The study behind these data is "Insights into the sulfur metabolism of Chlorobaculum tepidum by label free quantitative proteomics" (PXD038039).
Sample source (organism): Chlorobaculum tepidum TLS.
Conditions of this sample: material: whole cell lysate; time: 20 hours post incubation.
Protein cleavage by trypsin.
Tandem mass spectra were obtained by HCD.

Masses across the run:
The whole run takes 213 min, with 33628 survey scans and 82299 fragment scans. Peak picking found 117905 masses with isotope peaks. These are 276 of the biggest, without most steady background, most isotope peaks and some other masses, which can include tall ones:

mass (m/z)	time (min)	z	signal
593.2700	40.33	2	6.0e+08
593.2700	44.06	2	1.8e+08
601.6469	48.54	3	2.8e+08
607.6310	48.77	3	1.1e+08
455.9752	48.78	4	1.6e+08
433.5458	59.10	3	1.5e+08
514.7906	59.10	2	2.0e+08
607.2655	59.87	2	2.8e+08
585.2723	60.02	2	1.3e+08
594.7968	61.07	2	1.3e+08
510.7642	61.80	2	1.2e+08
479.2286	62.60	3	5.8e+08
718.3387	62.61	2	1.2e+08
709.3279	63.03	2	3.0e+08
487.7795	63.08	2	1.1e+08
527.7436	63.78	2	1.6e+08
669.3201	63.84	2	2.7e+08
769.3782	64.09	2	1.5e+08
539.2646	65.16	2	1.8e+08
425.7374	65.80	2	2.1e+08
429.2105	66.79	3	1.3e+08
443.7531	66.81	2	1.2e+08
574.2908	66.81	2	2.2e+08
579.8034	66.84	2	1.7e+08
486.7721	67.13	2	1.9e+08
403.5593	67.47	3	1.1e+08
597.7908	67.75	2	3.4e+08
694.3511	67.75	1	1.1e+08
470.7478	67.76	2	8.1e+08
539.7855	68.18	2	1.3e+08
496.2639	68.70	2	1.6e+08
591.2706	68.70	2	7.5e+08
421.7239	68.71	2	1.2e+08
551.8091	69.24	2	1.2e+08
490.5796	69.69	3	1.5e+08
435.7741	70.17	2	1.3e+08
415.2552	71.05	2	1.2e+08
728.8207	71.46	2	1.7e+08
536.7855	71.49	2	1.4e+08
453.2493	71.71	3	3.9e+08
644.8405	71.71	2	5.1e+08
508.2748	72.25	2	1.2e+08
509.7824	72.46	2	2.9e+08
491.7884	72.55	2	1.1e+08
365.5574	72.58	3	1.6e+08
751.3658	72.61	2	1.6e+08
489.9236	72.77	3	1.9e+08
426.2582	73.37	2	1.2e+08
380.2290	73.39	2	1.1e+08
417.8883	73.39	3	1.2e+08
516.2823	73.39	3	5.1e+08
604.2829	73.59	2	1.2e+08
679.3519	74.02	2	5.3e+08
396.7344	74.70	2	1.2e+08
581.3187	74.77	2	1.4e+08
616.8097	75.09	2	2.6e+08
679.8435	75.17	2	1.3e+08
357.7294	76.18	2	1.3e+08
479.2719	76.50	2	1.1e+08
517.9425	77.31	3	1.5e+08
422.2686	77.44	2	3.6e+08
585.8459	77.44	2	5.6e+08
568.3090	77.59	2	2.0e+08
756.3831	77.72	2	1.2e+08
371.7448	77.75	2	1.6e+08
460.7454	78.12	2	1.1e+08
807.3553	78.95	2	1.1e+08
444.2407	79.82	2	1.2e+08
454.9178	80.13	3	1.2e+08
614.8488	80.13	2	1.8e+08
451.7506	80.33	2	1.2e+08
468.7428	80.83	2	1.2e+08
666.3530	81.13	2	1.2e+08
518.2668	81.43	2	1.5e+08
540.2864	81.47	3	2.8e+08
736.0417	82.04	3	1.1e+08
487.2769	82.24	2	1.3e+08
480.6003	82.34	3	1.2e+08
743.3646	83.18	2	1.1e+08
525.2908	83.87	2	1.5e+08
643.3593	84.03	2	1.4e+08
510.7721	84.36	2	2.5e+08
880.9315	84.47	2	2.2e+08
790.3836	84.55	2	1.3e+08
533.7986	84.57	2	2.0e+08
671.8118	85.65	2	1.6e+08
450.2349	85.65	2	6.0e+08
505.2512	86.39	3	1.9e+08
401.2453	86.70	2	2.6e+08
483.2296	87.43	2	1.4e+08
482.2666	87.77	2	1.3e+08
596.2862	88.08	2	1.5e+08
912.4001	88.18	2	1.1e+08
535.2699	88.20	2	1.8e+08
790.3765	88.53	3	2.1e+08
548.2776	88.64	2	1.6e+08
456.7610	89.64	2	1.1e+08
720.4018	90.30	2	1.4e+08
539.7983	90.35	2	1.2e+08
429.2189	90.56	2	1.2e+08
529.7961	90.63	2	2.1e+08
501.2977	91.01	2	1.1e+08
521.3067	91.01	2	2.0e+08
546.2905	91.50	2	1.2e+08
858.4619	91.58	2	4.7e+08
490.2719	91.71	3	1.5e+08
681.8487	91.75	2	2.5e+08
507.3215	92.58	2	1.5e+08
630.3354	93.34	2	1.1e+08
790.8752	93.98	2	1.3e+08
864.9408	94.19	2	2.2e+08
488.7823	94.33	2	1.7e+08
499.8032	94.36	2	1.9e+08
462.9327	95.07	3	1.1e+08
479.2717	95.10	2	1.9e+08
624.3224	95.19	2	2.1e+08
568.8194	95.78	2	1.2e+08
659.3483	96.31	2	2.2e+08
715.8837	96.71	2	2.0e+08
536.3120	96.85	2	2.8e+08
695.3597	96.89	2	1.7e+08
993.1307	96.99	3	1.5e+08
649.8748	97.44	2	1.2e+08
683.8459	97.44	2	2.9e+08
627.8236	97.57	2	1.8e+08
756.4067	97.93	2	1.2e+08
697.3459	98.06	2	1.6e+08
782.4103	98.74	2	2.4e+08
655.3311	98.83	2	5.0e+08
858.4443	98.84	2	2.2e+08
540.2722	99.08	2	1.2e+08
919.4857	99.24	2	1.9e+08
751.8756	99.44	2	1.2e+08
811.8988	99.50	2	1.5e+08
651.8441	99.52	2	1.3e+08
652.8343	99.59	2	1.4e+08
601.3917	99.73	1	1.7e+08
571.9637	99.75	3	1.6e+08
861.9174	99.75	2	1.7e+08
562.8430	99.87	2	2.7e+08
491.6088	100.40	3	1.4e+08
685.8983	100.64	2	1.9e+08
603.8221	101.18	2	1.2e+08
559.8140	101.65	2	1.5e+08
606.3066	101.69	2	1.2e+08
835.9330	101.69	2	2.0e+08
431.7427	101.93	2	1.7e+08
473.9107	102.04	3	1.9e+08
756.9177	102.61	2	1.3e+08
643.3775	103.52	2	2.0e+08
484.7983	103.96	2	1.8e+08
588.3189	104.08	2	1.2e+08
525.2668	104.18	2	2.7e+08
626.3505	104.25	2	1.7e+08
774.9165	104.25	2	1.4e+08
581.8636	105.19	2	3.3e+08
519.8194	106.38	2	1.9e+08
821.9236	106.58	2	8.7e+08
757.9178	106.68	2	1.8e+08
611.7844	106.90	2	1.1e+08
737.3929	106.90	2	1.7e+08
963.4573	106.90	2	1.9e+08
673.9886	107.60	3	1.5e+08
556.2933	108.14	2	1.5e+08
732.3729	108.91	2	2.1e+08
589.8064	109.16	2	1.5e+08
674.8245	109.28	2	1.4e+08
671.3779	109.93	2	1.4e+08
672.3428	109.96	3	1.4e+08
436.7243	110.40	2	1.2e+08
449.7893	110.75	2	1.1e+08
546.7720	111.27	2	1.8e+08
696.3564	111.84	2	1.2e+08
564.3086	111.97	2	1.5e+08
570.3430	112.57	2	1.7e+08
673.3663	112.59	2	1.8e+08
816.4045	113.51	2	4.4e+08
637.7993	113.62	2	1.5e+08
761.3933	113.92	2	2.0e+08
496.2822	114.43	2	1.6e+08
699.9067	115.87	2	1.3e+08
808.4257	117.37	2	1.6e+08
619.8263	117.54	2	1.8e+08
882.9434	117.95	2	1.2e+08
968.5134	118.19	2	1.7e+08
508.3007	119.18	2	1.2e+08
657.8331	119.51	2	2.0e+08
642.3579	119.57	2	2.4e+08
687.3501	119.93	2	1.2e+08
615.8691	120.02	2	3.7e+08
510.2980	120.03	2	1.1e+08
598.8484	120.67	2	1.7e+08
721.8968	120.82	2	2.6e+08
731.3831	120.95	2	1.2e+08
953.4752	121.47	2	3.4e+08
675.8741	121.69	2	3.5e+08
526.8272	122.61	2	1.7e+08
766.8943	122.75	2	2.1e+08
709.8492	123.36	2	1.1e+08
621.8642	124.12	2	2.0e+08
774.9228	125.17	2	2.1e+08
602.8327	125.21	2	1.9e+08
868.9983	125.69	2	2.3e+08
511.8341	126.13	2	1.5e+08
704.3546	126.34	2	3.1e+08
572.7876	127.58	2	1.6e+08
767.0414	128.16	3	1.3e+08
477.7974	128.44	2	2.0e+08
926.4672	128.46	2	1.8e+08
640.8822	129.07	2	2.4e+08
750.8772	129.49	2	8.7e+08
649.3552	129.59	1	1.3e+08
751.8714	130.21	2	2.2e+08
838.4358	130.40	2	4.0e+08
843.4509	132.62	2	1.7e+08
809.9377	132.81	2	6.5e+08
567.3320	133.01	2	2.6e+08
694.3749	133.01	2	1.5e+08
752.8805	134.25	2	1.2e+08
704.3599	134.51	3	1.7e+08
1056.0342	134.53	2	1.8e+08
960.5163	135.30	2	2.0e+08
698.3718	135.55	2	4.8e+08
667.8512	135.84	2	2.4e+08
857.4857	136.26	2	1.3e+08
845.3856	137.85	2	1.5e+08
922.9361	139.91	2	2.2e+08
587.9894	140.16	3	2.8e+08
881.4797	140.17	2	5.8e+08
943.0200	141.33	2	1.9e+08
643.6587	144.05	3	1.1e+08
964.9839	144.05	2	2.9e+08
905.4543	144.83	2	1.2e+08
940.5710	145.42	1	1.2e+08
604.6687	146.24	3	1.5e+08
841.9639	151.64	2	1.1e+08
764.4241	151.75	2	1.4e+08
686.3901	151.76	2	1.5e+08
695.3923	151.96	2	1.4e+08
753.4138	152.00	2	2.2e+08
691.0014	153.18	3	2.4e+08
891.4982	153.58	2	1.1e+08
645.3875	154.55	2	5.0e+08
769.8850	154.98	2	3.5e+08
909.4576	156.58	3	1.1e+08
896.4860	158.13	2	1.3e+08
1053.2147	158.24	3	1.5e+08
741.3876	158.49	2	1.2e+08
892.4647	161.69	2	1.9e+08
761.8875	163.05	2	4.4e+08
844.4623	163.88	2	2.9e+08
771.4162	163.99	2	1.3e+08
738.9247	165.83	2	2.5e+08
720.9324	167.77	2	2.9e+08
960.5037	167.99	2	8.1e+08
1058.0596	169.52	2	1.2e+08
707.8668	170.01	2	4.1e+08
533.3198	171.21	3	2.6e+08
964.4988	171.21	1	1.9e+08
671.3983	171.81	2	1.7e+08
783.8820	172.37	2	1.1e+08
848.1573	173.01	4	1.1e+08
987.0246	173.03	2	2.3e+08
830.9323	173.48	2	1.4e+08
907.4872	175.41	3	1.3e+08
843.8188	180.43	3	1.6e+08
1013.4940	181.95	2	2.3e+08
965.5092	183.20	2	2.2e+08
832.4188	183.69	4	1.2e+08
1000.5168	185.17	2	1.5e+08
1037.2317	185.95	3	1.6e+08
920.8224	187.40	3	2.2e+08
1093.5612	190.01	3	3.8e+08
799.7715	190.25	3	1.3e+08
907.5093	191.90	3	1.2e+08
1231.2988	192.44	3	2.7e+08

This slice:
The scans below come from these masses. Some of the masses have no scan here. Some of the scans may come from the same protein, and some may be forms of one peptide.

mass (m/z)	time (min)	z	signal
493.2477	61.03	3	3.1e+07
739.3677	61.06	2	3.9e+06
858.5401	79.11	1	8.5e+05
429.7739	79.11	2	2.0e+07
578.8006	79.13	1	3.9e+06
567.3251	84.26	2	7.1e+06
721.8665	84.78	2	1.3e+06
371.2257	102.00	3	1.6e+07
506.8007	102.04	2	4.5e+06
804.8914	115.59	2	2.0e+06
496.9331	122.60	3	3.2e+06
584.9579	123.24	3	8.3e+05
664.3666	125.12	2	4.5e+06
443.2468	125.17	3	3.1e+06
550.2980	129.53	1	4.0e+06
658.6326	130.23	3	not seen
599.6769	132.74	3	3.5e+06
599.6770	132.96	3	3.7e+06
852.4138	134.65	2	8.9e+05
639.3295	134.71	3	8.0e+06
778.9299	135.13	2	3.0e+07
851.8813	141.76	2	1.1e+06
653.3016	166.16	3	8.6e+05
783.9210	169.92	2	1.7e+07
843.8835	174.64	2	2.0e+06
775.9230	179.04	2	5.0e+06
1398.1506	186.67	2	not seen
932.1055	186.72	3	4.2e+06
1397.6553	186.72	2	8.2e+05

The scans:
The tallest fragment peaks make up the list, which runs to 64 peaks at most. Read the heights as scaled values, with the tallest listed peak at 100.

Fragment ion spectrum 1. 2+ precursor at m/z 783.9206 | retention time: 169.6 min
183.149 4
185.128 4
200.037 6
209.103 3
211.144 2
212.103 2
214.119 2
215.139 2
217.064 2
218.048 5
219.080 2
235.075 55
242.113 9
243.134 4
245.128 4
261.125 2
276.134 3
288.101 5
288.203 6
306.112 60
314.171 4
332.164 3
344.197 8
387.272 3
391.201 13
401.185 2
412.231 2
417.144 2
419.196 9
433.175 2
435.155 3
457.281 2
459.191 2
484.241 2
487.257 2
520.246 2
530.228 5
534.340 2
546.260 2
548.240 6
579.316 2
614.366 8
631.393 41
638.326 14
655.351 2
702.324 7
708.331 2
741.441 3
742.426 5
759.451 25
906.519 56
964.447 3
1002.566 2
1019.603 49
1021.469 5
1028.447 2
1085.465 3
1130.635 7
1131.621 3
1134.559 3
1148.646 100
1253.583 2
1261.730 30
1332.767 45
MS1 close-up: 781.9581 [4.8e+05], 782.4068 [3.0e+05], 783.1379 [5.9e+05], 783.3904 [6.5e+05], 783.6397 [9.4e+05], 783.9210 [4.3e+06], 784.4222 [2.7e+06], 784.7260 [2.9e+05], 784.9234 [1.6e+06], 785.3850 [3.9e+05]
Explained peaks: 1148.646 is y9 | 306.112 is b3 | 906.519 is y7 | 235.075 is b2 | 1019.603 is y8 | 1332.767 is y11 | 631.393 is y5 | 1261.730 is y10 | 759.451 is y6 | 391.201 is a4 | 419.196 is b4 | 242.113 is b3-CH4SO | 614.366 is y5-NH3 | 344.197 is int. PFV | 1130.635 is y9-H2O | 548.240 is b5 | 288.203 is y2 | 288.101 is b3-H2O | 742.426 is y6-NH3 | 530.228 is b5-H2O | 245.128 is int. PF | 314.171 is int. AIE | 243.134 is int. IE | 185.128 is int. AI | 1131.621 is y9-NH3 | 276.134 is int. FQ | 387.272 is y3 | 332.164 is int. M(+15.99)AI | 520.246 is a5 | 457.281 is int. PFVI | 215.139 is int. IE-CO | 484.241 is b5-CH4SO | 401.185 is b4-H2O | 219.080 is int. M(+15.99)A | 217.064 is b2-H2O | 534.340 is y4
Top hit: SM(+15.99)AIELFQPFVIR 0.99

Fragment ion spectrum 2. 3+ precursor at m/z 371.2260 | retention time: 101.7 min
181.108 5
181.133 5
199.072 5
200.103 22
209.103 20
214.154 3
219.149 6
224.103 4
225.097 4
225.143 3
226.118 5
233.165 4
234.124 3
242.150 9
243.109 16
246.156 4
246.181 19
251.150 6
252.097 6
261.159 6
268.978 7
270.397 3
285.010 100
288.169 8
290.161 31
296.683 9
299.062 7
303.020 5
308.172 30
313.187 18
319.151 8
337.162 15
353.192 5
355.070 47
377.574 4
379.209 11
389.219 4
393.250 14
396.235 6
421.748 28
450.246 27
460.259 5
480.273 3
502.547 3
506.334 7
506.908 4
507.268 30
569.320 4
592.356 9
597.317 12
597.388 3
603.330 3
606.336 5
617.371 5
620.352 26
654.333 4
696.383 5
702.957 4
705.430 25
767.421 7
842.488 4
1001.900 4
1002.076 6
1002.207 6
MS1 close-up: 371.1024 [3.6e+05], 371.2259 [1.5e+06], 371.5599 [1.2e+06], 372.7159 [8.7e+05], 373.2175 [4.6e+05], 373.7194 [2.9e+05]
Explained peaks: 421.748 is y7++ | 705.430 is y6 | 246.181 is y2 | 393.250 is y3 | 506.334 is y4 | 617.371 is y5-NH3 | 606.336 is b6 | 842.488 is y7
Top hit: VGLHAQIFVK 0.99

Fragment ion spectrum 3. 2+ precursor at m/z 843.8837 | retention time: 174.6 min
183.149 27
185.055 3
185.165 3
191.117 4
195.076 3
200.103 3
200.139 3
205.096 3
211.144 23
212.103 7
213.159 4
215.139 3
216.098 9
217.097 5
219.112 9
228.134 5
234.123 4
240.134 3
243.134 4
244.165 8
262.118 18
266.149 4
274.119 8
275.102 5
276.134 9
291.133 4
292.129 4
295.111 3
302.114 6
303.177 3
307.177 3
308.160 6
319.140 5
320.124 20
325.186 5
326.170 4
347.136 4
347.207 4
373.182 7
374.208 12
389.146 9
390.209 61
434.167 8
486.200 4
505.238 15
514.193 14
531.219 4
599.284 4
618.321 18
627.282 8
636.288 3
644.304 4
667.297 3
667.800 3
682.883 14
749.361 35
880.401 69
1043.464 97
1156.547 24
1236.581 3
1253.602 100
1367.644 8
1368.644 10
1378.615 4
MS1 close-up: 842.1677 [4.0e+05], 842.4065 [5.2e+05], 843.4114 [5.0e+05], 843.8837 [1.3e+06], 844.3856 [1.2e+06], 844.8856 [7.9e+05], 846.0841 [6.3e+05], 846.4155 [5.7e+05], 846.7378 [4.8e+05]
Explained peaks: 1253.602 is y11 | 1043.464 is y9 | 880.401 is y8 | 390.209 is y4 | 749.361 is y7 | 183.149 is int. PL-CO | 1156.547 is y10 | 211.144 is int. PL | 320.124 is b3 | 262.118 is int. FN | 618.321 is y6 | 505.238 is y5 | 514.193 is b5-NH3 | 374.208 is int. PLY | 1368.644 is y12 isotope | 216.098 is int. SGA | 1367.644 is y12 | 434.167 is b4 | 627.282 is b6-NH3 | 212.103 is int. NP | 373.182 is y4-NH3 | 302.114 is b3-H2O | 325.186 is int. NPL | 319.140 is int. GFN | 292.129 is a3 | 234.123 is int. FN-CO | 531.219 is b5 | 644.304 is b6 | 1236.581 is y11-NH3 | 636.288 is int. PLYMM | 205.096 is int. GF | 295.111 is int. YM | 303.177 is y3
Top hit: DGFNPLYMMLDSGAR 0.99

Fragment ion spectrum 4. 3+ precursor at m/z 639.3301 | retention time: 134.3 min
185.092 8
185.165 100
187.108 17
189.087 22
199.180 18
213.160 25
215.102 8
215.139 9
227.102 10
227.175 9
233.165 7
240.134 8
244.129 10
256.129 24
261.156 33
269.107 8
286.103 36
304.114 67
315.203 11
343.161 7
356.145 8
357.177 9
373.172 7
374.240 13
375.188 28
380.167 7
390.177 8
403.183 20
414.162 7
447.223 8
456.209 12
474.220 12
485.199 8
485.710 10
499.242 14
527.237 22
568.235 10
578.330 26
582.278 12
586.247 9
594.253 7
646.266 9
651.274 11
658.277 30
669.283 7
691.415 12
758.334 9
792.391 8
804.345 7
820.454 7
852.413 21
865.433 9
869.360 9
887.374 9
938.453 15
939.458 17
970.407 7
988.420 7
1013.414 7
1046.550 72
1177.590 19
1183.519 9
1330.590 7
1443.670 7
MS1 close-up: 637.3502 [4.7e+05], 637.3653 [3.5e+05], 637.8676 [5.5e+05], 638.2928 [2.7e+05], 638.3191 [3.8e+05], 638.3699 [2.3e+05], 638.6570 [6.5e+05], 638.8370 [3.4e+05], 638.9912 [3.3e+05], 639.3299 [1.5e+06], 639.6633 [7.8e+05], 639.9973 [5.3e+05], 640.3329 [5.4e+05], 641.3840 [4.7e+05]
Explained peaks: 185.165 is a2 | 1046.550 is y9 | 261.156 is y2 | 578.330 is y5 | 213.160 is b2 | 527.237 is int. FNQH | 852.413 is y14++ | 1177.590 is y10 | 374.240 is y3 | 691.415 is y6 | 244.129 is y2-NH3 | 356.145 is int. PEE | 447.223 is int. EIGF | 390.177 is int. FNQ | 820.454 is y7 | 380.167 is int. NQH
Top hit: VIFNQHMPEEIGFINK 0.99

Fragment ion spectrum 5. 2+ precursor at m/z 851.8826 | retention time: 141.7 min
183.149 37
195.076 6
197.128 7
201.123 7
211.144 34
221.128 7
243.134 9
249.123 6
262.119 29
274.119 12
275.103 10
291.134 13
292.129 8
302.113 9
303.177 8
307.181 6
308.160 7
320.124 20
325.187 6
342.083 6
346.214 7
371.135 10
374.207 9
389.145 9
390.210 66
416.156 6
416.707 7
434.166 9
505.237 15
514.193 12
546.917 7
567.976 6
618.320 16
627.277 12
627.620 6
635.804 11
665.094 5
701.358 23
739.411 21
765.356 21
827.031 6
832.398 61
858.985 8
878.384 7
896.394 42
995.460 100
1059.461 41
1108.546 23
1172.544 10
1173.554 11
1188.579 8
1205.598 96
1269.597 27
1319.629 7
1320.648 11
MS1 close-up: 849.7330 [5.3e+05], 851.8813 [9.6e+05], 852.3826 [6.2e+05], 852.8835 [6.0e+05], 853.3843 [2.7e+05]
Compared with scan 3, this peptide measures about 16.00 Da heavier. Shared peaks include scan 3's b3, b4, y3, y4, y5 and y6. Moved by the same mass: scan 3's y7 to 765.356, y8 to 896.394, y9 to 1059.461, y10 to 1172.544, y11 to 1269.597.
Explained peaks: 995.460 is y9-CH4SO | 1205.598 is y11-CH4SO | 390.210 is y4 | 832.398 is y8-CH4SO | 896.394 is y8 | 1059.461 is y9 | 1269.597 is y11 | 1108.546 is y10-CH4SO | 701.358 is y7-CH4SO | 765.356 is y7 | 320.124 is b3 | 618.320 is y6 | 505.237 is y5 | 627.277 is b6-NH3 | 514.193 is b5-NH3 | 1173.554 is y10 isotope | 1172.544 is y10 | 302.113 is b3-H2O | 434.166 is b4 | 374.207 is int. PLY | 292.129 is a3 | 303.177 is y3 | 878.384 is y8-H2O | 325.187 is int. NPL | 416.156 is b4-H2O
Top hit: DGFNPLYMM(+15.99)LDSGAR 0.98

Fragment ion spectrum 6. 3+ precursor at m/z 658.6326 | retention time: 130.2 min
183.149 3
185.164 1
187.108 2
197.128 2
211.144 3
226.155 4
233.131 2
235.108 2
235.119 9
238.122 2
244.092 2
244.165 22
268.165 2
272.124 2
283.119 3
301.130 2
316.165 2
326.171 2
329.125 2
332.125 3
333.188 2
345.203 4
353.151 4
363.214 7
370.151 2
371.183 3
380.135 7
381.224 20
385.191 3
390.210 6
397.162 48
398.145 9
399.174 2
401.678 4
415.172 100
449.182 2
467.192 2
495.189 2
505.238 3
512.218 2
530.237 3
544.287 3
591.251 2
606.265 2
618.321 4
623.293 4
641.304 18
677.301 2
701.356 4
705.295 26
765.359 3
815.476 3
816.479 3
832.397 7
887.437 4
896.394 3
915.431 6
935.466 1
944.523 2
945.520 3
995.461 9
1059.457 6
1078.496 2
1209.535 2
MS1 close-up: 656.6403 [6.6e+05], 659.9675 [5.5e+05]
Relative to scan 5, this peptide measures about 271.13 Da heavier. Shared peaks include scan 5's y4, y5, y6, y7, y8 and y9. Moved by the same mass: that scan's b3 to 591.251 (b5 here), b4 to 705.295 (b6 here).
Explained peaks: 705.295 is b6 | 995.461 is y9-CH4SO | 832.397 is y8-CH4SO | 915.431 is b8 | 390.210 is y4 | 1059.457 is y9 | 887.437 is a8 | 401.678 is b7++ | 701.356 is y7-CH4SO | 353.151 is b6++ | 618.321 is y6 | 530.237 is y9++ | 765.359 is y7 | 896.394 is y8 | 505.238 is y5 | 677.301 is a6 | 1078.496 is b9 | 591.251 is b5 | 1209.535 is b10
Top hit: DRDGFNPLYMM(+15.99)LDSGAR 0.98

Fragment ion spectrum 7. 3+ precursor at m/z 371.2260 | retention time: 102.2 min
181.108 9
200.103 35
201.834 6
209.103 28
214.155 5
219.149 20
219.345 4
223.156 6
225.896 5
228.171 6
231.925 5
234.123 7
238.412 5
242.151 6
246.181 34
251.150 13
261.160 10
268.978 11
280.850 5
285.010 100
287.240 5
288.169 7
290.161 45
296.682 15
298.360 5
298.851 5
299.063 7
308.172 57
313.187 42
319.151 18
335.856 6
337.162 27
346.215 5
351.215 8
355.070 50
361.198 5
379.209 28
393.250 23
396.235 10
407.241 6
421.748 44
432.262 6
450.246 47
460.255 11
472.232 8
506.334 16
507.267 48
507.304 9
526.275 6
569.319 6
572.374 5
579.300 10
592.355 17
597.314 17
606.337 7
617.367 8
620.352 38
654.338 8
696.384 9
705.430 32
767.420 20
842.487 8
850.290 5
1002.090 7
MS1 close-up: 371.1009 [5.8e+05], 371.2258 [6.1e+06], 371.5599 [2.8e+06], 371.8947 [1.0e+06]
The same precursor as scan 2. Shared peaks include that scan's b6, y2, y3, y4, y6, y7 and y7++.
Explained peaks: 421.748 is y7++ | 246.181 is y2 | 705.430 is y6 | 393.250 is y3 | 506.334 is y4 | 617.367 is y5-NH3 | 842.487 is y7 | 606.337 is b6 | 228.171 is y2-H2O | 407.241 is b4
Top hit: VGLHAQIFVK 0.99

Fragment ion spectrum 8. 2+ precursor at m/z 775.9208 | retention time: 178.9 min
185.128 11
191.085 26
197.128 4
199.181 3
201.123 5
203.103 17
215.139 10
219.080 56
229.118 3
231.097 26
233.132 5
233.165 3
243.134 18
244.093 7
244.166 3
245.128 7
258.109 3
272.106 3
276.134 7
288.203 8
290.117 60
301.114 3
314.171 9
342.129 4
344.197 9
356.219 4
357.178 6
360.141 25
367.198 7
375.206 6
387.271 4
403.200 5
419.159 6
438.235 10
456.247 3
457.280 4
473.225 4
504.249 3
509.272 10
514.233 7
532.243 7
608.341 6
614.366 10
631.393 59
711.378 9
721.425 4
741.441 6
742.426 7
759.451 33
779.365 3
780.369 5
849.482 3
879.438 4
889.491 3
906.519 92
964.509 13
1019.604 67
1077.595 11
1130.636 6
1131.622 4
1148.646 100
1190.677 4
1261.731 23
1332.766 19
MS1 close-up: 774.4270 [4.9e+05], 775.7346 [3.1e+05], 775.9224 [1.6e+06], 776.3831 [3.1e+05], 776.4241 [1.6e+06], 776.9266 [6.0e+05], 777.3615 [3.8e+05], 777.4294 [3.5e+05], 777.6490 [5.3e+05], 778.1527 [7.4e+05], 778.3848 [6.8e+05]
Against scan 1, the neutral mass is about 16.00 Da lighter. The peaks in common include that scan's y3, y5, y6, y7, y8, y9, y10 and y11. Shifted by that mass: scan 1's b2 to 219.080, b3 to 290.117, b4 to 403.200, b5 to 532.243.
Explained peaks: 1148.646 is y9 | 906.519 is y7 | 1019.604 is y8 | 290.117 is b3 | 631.393 is y5 | 219.080 is b2 | 759.451 is y6 | 191.085 is a2 | 1261.731 is y10 | 1332.766 is y11 | 243.134 is int. IE | 185.128 is int. AI | 614.366 is y5-NH3 | 215.139 is int. IE-CO | 314.171 is int. AIE | 344.197 is int. PFV | 288.203 is y2 | 742.426 is y6-NH3 | 532.243 is b5 | 276.134 is int. FQ | 245.128 is int. PF | 514.233 is b5-H2O | 1130.636 is y9-H2O | 375.206 is a4 | 403.200 is b4 | 356.219 is int. IEL | 387.271 is y3 | 1131.622 is y9-NH3 | 457.280 is int. PFVI | 504.249 is a5 | 272.106 is b3-H2O | 889.491 is y7-NH3
Top hit: SMAIELFQPFVIR 0.99

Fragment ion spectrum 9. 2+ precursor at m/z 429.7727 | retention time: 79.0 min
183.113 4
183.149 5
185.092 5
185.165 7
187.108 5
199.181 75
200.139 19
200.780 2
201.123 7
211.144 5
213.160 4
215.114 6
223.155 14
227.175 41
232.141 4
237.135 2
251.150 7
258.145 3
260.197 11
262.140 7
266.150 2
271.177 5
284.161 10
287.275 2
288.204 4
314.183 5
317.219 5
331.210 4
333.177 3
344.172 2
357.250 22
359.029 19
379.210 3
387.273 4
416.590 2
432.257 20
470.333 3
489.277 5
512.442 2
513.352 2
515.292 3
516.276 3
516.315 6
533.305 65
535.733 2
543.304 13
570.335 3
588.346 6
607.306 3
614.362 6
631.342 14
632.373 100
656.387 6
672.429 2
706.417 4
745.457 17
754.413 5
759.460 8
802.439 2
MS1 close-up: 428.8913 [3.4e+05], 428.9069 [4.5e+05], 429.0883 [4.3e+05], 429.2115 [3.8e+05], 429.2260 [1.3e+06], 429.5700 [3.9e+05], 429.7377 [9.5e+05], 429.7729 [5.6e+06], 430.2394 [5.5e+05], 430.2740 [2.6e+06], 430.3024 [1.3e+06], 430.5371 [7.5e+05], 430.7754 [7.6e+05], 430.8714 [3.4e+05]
Explained peaks: 632.373 is y6 | 199.181 is a2 | 533.305 is y5 | 227.175 is b2 | 432.257 is y4 | 745.457 is y7 | 201.123 is int. VT | 185.165 is int. LV-CO | 215.114 is y2-NH3 | 614.362 is y6-H2O | 314.183 is y3-NH3 | 232.141 is y2 | 331.210 is y3 | 183.113 is int. VT-H2O | 213.160 is int. LV | 258.145 is int. TVG | 516.276 is y5-NH3 | 515.292 is y5-H2O
Top hit: LLVTTVGR 0.99
Probable second peptide in the scan: VSTTLPIK (2+), giving 187.108 is b2 | 260.197 is y2 | 357.250 is y3 | 470.333 is y4 | 672.429 is y6 | 759.460 is y7

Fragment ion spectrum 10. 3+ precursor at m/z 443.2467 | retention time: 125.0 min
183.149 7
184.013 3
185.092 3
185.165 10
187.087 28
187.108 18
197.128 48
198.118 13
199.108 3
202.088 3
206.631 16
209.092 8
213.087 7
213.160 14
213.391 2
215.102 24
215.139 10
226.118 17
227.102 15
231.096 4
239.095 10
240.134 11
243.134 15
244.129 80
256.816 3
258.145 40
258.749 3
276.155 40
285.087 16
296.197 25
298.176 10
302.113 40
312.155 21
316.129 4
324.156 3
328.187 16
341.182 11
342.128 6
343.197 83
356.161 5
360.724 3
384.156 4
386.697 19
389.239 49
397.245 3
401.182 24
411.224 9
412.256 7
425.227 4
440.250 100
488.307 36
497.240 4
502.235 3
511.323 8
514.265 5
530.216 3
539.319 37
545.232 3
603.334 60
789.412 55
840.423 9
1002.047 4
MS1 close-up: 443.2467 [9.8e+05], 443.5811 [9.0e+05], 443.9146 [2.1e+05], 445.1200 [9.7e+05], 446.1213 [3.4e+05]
Explained peaks: 440.250 is b4 | 244.129 is b2 | 603.334 is y5 | 789.412 is y6 | 389.239 is y3 | 197.128 is int. PV | 258.145 is y2-H2O | 302.113 is int. WD | 276.155 is y2 | 539.319 is b5 | 488.307 is y4 | 296.197 is int. PVV | 215.102 is int. DV | 401.182 is int. VWD | 312.155 is int. DPV | 386.697 is y6-NH3++ | 187.108 is int. DV-CO | 226.118 is b2-H2O | 328.187 is int. DVL | 243.134 is int. LE | 227.102 is b2-NH3 | 213.160 is int. VL | 341.182 is b3 | 215.139 is int. LE-CO | 185.165 is int. VL-CO | 840.423 is b7 | 411.224 is int. DPVV | 511.323 is a5 | 412.256 is a4 | 213.087 is int. DP | 514.265 is int. WDVL | 324.156 is b3-NH3 | 185.092 is int. DP-CO
Top hit: KDPVVWDVLEK 0.99

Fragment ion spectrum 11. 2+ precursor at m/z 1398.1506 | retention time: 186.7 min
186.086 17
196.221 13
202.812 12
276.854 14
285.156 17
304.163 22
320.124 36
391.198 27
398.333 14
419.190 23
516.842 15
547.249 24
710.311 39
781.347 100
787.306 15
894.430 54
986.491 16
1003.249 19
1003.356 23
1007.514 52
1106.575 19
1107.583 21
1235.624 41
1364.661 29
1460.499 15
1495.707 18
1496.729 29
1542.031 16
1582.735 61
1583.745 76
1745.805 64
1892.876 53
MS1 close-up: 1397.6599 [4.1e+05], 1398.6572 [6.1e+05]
Explained peaks: 781.347 is y6 | 1583.745 is y13 isotope | 1745.805 is y14 | 1582.735 is y13 | 894.430 is y7 | 1892.876 is y15 | 1007.514 is y8 | 1235.624 is y10 | 710.311 is y5 | 320.124 is b3 | 1364.661 is y11 | 391.198 is a4 | 547.249 is y4 | 419.190 is b4 | 304.163 is y2 | 1107.583 is y9 isotope | 1106.575 is y9 | 1495.707 is y12 | 285.156 is int. VGQ | 186.086 is int. GQ
Top hit: FGDVGQGQLFYSMEEVIIAYNEER isolated at M+1 0.70; else FGDVGQGQ(+0.98)LFYSMEEVIIAYNEER 0.15; else FGDVGQ(+0.98)GQLFYSMEEVIIAYNEER 0.10

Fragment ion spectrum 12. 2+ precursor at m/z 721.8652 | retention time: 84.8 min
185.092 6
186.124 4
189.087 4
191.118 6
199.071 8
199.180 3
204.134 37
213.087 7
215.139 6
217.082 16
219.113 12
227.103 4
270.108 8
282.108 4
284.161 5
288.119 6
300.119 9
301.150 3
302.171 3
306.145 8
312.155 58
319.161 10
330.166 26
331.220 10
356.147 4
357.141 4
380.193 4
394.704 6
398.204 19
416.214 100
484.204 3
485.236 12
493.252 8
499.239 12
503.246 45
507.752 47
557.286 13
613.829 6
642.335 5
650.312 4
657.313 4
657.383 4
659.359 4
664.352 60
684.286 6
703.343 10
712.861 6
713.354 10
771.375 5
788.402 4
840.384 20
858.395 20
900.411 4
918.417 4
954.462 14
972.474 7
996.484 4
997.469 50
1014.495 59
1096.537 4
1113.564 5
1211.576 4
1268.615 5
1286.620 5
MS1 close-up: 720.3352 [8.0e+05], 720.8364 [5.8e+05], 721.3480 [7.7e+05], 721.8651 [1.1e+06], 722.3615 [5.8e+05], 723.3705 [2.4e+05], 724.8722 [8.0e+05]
Explained peaks: 664.352 is y11++ | 1014.495 is y8 | 312.155 is b3-H2O | 997.469 is y8-NH3 | 507.752 is y8++ | 330.166 is b3 | 217.082 is b2 | 557.286 is y9++ | 499.239 is y8-NH3++ | 331.220 is y2 | 713.354 is precursor-NH3++ | 199.071 is b2-H2O | 394.704 is y6++ | 613.829 is y10++ | 712.861 is precursor-H2O++ | 684.286 is int. PEEQAE | 215.139 is int. TL | 771.375 is y6-NH3 | 1268.615 is b11 | 1113.564 is y9 | 642.335 is y5-NH3 | 1096.537 is y9-NH3 | 227.103 is int. PE | 356.147 is int. PEE | 659.359 is y5 | 900.411 is y7-NH3 | 788.402 is y6 | 189.087 is a2 | 996.484 is y8-H2O | 302.171 is a3 | 484.204 is int. PEEQ
Top hit: DTLVPEEQAERR 0.99

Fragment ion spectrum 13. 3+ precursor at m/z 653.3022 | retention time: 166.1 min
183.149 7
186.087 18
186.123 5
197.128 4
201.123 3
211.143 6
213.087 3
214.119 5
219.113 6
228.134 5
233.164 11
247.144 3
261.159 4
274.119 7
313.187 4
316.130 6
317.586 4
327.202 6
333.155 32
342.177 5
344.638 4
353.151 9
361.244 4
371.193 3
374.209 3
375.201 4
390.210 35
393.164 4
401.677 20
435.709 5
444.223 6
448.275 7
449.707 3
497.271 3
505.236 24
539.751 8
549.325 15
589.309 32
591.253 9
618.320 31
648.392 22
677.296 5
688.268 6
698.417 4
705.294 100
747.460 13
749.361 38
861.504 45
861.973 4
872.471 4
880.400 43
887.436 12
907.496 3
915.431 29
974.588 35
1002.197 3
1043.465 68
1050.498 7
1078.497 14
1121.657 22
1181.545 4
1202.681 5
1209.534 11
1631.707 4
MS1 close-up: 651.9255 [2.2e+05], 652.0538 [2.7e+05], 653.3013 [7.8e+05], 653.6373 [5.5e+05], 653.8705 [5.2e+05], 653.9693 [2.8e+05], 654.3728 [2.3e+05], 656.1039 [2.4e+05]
Compared with scan 6, this peptide measures about 15.99 Da lighter. Shared peaks include that scan's b6++, b7++, b8, b9, b10, y4, y5 and y6. Shifted by that mass: that scan's y7 to 749.361, y8 to 880.400, y9 to 1043.465.
Explained peaks: 705.294 is b6 | 1043.465 is y9 | 880.400 is y8 | 749.361 is y7 | 390.210 is y4 | 618.320 is y6 | 915.431 is b8 | 505.236 is y5 | 401.677 is b7++ | 1078.497 is b9 | 887.436 is a8 | 1209.534 is b10 | 591.253 is b5 | 353.151 is b6++ | 539.751 is b9++ | 183.149 is int. PL-CO | 1050.498 is a9 | 688.268 is b6-NH3 | 211.143 is int. PL | 677.296 is a6 | 344.638 is b6-NH3++ | 1181.545 is a10 | 393.164 is b7-NH3++ | 449.707 is b8-NH3++ | 374.209 is int. PLY
Top hit: DRDGFNPLYMMLDSGAR 0.99

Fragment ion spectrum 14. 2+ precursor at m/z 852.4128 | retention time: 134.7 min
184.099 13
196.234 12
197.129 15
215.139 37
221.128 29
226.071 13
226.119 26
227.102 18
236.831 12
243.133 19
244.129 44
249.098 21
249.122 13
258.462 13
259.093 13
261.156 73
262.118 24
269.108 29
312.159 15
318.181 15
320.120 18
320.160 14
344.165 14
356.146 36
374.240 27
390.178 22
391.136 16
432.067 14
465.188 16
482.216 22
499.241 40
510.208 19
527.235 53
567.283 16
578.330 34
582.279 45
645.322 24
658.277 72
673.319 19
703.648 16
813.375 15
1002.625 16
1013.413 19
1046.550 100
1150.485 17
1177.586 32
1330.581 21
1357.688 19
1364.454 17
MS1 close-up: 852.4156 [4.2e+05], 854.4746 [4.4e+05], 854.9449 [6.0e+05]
Against scan 4, this peptide measures about 212.16 Da lighter. The peaks in common include that scan's y2, y3, y5, y9 and y10.
Explained peaks: 1046.550 is y9 | 261.156 is y2 | 658.277 is b5 | 527.235 is b4 | 244.129 is y2-NH3 | 499.241 is a4 | 215.139 is int. EI-CO | 356.146 is int. PEE | 578.330 is y5 | 1177.586 is y10 | 269.108 is int. HM | 374.240 is y3 | 262.118 is b2 | 390.178 is b3 | 1330.581 is b11 | 1013.413 is b8 | 510.208 is b4-NH3 | 673.319 is int. PEEIGF | 243.133 is int. EI | 227.102 is int. PE | 318.181 is int. IGF | 259.093 is int. EE
Top hit: FNQHMPEEIGFINK 0.99

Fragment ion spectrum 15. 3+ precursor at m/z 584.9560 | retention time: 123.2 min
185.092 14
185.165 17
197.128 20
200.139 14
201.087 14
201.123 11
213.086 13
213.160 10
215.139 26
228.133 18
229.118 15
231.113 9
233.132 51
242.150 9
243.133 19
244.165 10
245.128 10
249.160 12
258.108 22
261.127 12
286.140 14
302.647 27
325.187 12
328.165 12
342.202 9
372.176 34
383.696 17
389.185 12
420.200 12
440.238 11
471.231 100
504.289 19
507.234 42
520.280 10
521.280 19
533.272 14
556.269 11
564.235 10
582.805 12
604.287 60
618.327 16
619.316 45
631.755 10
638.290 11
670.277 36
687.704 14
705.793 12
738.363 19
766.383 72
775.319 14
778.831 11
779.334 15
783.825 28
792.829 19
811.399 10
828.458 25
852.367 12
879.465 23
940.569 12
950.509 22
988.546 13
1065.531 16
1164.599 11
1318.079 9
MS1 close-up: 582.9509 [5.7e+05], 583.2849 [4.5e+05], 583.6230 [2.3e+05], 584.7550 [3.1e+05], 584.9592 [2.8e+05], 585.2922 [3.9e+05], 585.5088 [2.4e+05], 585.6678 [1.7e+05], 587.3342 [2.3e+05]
Explained peaks: 766.383 is y6 | 233.132 is a2 | 619.316 is y5 | 879.465 is y7 | 950.509 is y8 | 197.128 is b2-CH4SO | 738.363 is y13-NH3++ | 504.289 is y4 | 383.696 is y6++ | 1065.531 is y9 | 618.327 is y11++ | 533.272 is y9++ | 286.140 is int. AVD | 582.805 is y10++ | 389.185 is b3 | 325.187 is b3-CH4SO | 261.127 is b2 | 1164.599 is y10 | 440.238 is y7++
Top hit: M(+15.99)LQEAVDALFDNSRK 0.99

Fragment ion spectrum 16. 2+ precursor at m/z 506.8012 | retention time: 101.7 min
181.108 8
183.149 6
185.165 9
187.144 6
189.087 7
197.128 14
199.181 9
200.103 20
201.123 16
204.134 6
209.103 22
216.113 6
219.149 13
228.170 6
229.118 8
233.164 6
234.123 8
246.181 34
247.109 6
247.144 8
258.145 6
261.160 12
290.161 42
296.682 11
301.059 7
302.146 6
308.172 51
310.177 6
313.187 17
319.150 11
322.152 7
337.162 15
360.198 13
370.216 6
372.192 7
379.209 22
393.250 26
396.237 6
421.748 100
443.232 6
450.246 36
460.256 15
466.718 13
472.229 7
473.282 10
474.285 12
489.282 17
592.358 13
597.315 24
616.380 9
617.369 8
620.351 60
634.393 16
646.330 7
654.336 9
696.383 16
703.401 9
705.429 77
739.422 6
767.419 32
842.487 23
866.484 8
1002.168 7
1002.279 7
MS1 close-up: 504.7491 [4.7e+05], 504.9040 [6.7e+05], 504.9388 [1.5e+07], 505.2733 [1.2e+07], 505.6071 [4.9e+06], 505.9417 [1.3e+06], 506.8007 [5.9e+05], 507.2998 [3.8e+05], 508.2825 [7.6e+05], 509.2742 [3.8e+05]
Compared with scan 2, this peptide measures about 99.07 Da lighter. The peaks in common include scan 2's y2, y3, y6, y7 and y7++.
Explained peaks: 421.748 is y7++ | 705.429 is y6 | 620.351 is b6 | 308.172 is b3 | 290.161 is b3-H2O | 450.246 is int. LHAQ | 246.181 is y2 | 767.419 is b7 | 393.250 is y3 | 842.487 is y7 | 209.103 is int. HA | 379.209 is b4 | 200.103 is int. AQ | 313.187 is int. AQI | 634.393 is y5 | 460.256 is int. AQIF | 337.162 is int. HAQ | 592.358 is a6 | 219.149 is int. FV-CO | 261.160 is int. IF | 617.369 is y5-NH3 | 247.144 is int. FV | 181.108 is int. HA-CO | 866.484 is b8 | 228.170 is y2-H2O | 739.422 is a7 | 233.164 is int. IF-CO
Top hit: GLHAQIFVK 0.99

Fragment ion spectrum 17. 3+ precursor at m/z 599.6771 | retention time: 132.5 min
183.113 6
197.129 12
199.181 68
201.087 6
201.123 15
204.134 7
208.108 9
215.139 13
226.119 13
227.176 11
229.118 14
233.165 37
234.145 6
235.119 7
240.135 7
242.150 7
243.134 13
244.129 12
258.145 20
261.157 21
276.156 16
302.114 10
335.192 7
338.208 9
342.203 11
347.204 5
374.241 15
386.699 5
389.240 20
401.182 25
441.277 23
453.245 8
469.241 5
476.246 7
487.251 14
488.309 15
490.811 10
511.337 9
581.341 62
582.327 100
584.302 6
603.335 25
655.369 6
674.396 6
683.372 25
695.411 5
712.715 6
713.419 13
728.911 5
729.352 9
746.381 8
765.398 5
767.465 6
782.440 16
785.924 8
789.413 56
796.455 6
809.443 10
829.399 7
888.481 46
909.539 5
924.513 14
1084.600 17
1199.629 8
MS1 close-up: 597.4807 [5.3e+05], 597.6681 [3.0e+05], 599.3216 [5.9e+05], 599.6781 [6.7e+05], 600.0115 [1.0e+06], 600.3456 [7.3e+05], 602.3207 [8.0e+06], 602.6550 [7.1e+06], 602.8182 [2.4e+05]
Relative to scan 10, this peptide measures about 469.29 Da heavier. The peaks in common include scan 10's y2, y3, y4, y5 and y6. Moved by the same mass: that scan's b2 to 713.419 (b6 here), b4 to 909.539 (b8 here).
Explained peaks: 199.181 is a2 | 789.413 is y6 | 888.481 is y7 | 603.335 is y5 | 401.182 is int. VWD | 389.240 is y3 | 258.145 is y2-H2O | 1084.600 is y9 | 276.156 is y2 | 488.309 is y4 | 487.251 is int. DKKD | 713.419 is b6 | 342.203 is b3 | 227.176 is b2 | 785.924 is y13++ | 1199.629 is y10 | 655.369 is b11++ | 386.699 is y6-NH3++ | 909.539 is b8 | 695.411 is b6-H2O
Top hit: LIDKKDPVVWDVLEK 0.99

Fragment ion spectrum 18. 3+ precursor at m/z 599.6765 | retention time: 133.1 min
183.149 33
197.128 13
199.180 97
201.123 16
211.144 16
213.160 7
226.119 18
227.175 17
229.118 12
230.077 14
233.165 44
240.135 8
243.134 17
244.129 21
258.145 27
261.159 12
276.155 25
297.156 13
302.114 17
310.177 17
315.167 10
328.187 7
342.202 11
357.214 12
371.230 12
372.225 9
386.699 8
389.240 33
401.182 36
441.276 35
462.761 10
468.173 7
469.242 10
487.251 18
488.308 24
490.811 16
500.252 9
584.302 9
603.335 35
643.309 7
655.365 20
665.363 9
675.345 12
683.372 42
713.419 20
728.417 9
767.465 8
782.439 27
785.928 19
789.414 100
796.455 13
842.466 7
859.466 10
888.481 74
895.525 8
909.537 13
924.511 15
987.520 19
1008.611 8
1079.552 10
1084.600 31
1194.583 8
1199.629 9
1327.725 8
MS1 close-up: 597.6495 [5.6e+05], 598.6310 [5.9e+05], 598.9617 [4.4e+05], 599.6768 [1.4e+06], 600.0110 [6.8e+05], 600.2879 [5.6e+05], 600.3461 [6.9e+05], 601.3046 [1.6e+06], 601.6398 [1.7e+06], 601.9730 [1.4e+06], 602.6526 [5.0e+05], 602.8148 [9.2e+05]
The same precursor as scan 17. The peaks in common include scan 17's y3, y4, y5, y6, y7, y9, y10 and y13++.
Explained peaks: 789.414 is y6 | 199.180 is a2 | 888.481 is y7 | 401.182 is int. VWD | 603.335 is y5 | 389.240 is y3 | 1084.600 is y9 | 258.145 is y2-H2O | 276.155 is y2 | 488.308 is y4 | 244.129 is int. DK | 713.419 is b6 | 655.365 is b11++ | 785.928 is y13++ | 487.251 is int. DKKD | 227.175 is b2 | 302.114 is int. WD | 243.134 is int. LE | 201.123 is int. ID-CO | 197.128 is int. PV | 909.537 is b8 | 357.214 is b6++ | 229.118 is int. ID | 371.230 is y3-H2O | 342.202 is b3 | 728.417 is y12++ | 372.225 is int. DKK | 1199.629 is y10 | 500.252 is int. VVWD | 1008.611 is b9 | 1327.725 is y11 | 386.699 is y6-NH3++ | 842.466 is y14++ | 328.187 is int. DVL | 213.160 is int. VL
Top hit: LIDKKDPVVWDVLEK 0.99

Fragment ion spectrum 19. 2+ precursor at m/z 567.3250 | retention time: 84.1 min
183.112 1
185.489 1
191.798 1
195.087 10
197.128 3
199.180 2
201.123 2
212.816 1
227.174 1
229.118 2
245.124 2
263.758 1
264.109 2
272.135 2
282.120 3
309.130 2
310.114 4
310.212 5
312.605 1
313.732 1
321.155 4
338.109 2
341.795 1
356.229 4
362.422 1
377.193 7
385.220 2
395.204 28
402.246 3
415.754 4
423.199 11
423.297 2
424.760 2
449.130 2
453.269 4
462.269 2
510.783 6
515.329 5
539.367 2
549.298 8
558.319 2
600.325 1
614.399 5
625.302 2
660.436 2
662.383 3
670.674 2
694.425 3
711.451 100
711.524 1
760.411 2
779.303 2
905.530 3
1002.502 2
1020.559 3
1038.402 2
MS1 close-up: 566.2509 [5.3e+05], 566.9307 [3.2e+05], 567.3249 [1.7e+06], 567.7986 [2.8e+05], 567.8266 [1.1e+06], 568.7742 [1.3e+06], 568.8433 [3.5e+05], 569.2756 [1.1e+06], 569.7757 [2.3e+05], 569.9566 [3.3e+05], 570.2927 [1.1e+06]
Explained peaks: 711.451 is y6 | 395.204 is a4 | 423.199 is b4 | 195.087 is int. GH | 510.783 is y9++ | 515.329 is y4 | 310.212 is int. PVL | 614.399 is y5 | 310.114 is int. DGH | 356.229 is y6++ | 453.269 is y8++ | 694.425 is y6-NH3 | 905.530 is y8 | 197.128 is int. PV | 402.246 is y3 | 1020.559 is y9 | 201.123 is a2 | 199.180 is int. LL-CO | 229.118 is b2 | 424.760 is y7++ | 558.319 is precursor-H2O++ | 272.135 is y2-NH3 | 385.220 is y3-NH3 | 423.297 is int. PVLL | 227.174 is int. LL
Top hit: IDGHPVLLNR 0.99

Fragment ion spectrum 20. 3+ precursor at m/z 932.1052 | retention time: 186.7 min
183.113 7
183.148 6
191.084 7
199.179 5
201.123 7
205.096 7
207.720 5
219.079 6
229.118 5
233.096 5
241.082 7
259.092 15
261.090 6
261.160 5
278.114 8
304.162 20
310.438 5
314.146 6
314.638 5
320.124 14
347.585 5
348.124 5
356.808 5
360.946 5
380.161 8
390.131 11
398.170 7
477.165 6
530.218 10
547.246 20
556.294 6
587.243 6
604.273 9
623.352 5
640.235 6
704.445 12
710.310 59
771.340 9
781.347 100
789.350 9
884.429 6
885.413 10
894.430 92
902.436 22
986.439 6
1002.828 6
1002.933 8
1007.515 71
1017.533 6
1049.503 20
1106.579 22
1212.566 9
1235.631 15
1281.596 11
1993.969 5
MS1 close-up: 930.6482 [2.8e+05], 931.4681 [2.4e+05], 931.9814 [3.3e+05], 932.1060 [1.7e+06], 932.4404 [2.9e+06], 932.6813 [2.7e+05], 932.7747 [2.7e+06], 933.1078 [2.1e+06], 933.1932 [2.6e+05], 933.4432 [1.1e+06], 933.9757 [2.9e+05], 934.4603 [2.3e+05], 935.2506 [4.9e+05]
Explained peaks: 781.347 is y6 | 894.430 is y7 | 1007.515 is y8 | 710.310 is y5 | 1106.579 is y9 | 902.436 is b9 | 304.162 is y2 | 547.246 is y4 | 1049.503 is b10 | 259.092 is int. EE | 1235.631 is y10 | 320.124 is b3 | 1281.596 is b12-H2O | 390.131 is int. MEE | 530.218 is y4-NH3 | 885.413 is b9-NH3 | 771.340 is b8-H2O | 789.350 is b8 | 604.273 is b6 | 1212.566 is b11 | 278.114 is int. YN | 380.161 is int. FYS-H2O | 191.084 is int. SM-CO | 398.170 is int. FYS | 205.096 is b2 | 201.123 is int. EV-CO | 241.082 is int. EE-H2O | 261.090 is int. ME | 219.079 is int. SM | 587.243 is b6-NH3 | 477.165 is int. SMEE | 884.429 is b9-H2O | 314.146 is int. QGQ | 348.124 is int. SME | 261.160 is int. LF | 233.096 is int. ME-CO | 229.118 is int. EV
Top hit: FGDVGQGQLFYSMEEVIIAYNEER 0.99

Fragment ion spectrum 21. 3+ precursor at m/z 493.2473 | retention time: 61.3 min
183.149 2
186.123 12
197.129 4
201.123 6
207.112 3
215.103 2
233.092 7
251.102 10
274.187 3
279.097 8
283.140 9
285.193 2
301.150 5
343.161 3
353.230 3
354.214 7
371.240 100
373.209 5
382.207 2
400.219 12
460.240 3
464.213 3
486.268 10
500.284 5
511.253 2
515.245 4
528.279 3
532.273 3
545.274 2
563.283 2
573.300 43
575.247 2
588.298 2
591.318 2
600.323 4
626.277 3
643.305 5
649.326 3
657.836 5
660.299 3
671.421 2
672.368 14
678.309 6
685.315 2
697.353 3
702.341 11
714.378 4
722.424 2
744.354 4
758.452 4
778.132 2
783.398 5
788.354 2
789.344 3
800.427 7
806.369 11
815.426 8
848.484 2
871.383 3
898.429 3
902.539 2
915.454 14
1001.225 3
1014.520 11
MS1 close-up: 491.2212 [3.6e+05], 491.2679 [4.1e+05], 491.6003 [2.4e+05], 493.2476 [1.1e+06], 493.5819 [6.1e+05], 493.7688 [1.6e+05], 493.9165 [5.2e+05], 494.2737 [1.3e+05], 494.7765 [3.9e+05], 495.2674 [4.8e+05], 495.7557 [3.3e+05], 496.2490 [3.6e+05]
Explained peaks: 371.240 is y3 | 573.300 is y5 | 672.368 is y6 | 915.454 is y8 | 186.123 is y3++ | 400.219 is int. DGKV | 806.369 is b7 | 1014.520 is y9 | 486.268 is y4 | 251.102 is a2 | 279.097 is b2 | 354.214 is y3-NH3 | 800.427 is y7 | 678.309 is b6 | 783.398 is y7-NH3 | 657.836 is y12++ | 301.150 is int. DGK | 643.305 is b12-H2O++ | 600.323 is y11++ | 197.129 is int. PV | 353.230 is y3-H2O | 464.213 is b4 | 343.161 is int. VDQ | 898.429 is y8-NH3 | 274.187 is y2 | 660.299 is b6-H2O | 649.326 is y12-NH3++ | 789.344 is b7-NH3 | 788.354 is b7-H2O | 563.283 is b5 | 545.274 is b5-H2O | 591.318 is y11-H2O++ | 285.193 is int. GKV | 215.103 is int. VD
Top hit: YDGKVDQVSDPVR 0.99

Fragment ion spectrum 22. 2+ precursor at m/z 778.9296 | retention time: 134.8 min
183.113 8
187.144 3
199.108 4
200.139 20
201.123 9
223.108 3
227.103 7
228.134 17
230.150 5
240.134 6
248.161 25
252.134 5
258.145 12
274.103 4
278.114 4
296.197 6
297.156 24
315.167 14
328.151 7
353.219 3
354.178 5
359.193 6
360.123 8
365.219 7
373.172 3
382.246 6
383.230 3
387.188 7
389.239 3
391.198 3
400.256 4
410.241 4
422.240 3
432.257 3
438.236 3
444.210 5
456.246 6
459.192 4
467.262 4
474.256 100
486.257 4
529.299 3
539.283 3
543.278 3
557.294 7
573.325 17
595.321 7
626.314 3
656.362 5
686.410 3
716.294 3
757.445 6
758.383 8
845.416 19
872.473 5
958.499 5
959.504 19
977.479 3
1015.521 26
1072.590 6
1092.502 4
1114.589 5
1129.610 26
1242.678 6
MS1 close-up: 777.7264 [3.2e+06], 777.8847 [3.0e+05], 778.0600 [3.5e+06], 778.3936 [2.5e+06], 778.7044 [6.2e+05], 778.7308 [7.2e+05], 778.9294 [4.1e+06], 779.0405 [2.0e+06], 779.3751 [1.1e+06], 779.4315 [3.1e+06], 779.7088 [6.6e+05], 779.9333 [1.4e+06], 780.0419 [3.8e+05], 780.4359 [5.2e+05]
Explained peaks: 474.256 is y4 | 1129.610 is y11 | 248.161 is y2 | 297.156 is b4-H2O | 200.139 is a3 | 959.504 is y9 | 573.325 is y5 | 228.134 is b3 | 315.167 is b4 | 258.145 is int. GLS | 201.123 is int. LS | 183.113 is int. LS-H2O | 227.103 is int. PE | 328.151 is int. PET | 387.188 is int. LSDA | 240.134 is int. GLS-H2O | 456.246 is y4-H2O | 359.193 is y3-H2O | 1072.590 is y10 | 757.445 is y7 | 656.362 is y13-H2O++ | 872.473 is y8 | 230.150 is y2-H2O | 410.241 is b5-H2O | 467.262 is b6-H2O | 199.108 is int. PE-CO | 274.103 is int. SDA | 373.172 is int. GLSD | 686.410 is y6
Top hit: GGLSIGLSDAIVPETK 0.99

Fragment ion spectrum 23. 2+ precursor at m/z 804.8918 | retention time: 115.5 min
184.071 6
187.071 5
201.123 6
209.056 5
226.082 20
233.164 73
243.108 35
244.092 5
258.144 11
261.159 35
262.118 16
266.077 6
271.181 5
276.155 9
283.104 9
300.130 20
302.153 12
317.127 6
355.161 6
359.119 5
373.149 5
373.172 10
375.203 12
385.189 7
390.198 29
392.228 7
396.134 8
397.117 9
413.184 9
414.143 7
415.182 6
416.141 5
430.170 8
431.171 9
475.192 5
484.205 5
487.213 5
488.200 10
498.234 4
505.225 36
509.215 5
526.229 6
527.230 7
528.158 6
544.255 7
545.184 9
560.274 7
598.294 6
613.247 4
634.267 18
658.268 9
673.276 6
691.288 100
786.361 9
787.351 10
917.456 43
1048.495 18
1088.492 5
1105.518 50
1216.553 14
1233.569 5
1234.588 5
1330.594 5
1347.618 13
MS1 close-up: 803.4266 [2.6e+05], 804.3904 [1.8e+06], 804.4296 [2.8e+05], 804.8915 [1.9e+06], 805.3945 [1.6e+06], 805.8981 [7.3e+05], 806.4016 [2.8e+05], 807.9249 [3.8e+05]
Explained peaks: 691.288 is y6 | 233.164 is a2 | 1105.518 is y10 | 917.456 is y8 | 505.225 is y4 | 261.159 is b2 | 243.108 is int. NQ | 390.198 is y3 | 300.130 is int. NQG | 226.082 is int. NE-H2O | 634.267 is y5 | 1048.495 is y9 | 262.118 is int. FN | 1216.553 is y11-NH3 | 1347.618 is y12 | 302.153 is int. GMI | 375.203 is b3 | 258.144 is y2-H2O | 787.351 is y7-NH3 | 373.172 is y3-NH3 | 488.200 is y4-NH3 | 786.361 is y7-H2O | 431.171 is int. NQGM | 276.155 is y2 | 544.255 is y10-H2O++ | 415.182 is int. LGED | 317.127 is int. QGM | 673.276 is y6-H2O | 359.119 is int. EDN | 187.071 is int. GE | 1330.594 is y12-NH3 | 1233.569 is y11 | 1088.492 is y10-NH3 | 416.141 is int. GEDN | 487.213 is y4-H2O | 244.092 is int. NE
Top hit: LFNQGMILGEDNEK isolated at M+1 0.90

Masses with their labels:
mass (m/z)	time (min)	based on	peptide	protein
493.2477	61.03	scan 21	YDGKVDQVSDPVR	rpoC
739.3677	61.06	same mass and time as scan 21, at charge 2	YDGKVDQVSDPVR	rpoC
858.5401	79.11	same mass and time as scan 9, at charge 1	LLVTTVGR	rpoC
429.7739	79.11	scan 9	LLVTTVGR	rpoC
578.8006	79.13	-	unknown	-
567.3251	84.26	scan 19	IDGHPVLLNR	rpoC
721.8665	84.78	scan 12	DTLVPEEQAERR	rpoC
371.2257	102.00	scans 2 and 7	VGLHAQIFVK	rpoC
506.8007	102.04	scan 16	GLHAQIFVK	rpoC
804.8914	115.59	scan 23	LFNQGMILGEDNEK isolated at M+1	leuS
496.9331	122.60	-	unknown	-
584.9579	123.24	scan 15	M(+15.99)LQEAVDALFDNSRK	rpoC
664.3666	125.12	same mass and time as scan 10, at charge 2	KDPVVWDVLEK	rpoC
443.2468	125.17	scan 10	KDPVVWDVLEK	rpoC
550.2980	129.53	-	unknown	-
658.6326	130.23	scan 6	DRDGFNPLYMM(+15.99)LDSGAR	rpoC
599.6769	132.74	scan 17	LIDKKDPVVWDVLEK	rpoC
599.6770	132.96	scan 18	LIDKKDPVVWDVLEK	rpoC
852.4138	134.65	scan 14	FNQHMPEEIGFINK	rpoC
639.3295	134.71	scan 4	VIFNQHMPEEIGFINK	rpoC
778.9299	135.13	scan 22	GGLSIGLSDAIVPETK	rpoC
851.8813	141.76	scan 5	DGFNPLYMM(+15.99)LDSGAR	rpoC
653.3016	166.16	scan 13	DRDGFNPLYMMLDSGAR	rpoC
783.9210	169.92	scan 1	SM(+15.99)AIELFQPFVIR	rpoC
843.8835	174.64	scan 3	DGFNPLYMMLDSGAR	rpoC
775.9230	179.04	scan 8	SMAIELFQPFVIR	rpoC
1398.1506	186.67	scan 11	FGDVGQGQLFYSMEEVIIAYNEER isolated at M+1 (uncertain)	rpoC
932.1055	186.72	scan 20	FGDVGQGQLFYSMEEVIIAYNEER	rpoC
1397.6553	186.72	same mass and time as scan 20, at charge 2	FGDVGQGQLFYSMEEVIIAYNEER	rpoC

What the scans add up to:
- Scans 1, 2, 3, 4, 5, 6, 7, 8, 9, 10, 11, 12, 13, 14, 15, 16, 17, 18, 19, 20, 21 and 22: 16 peptides of DNA-directed RNA polymerase subunit beta' (rpoC, Q8KG14). These scans cover residues 336-350, 410-422, 439-453, 455-464, 557-603, 606-617, 629-652, 693-708 and 762-778 of its 1490 residues.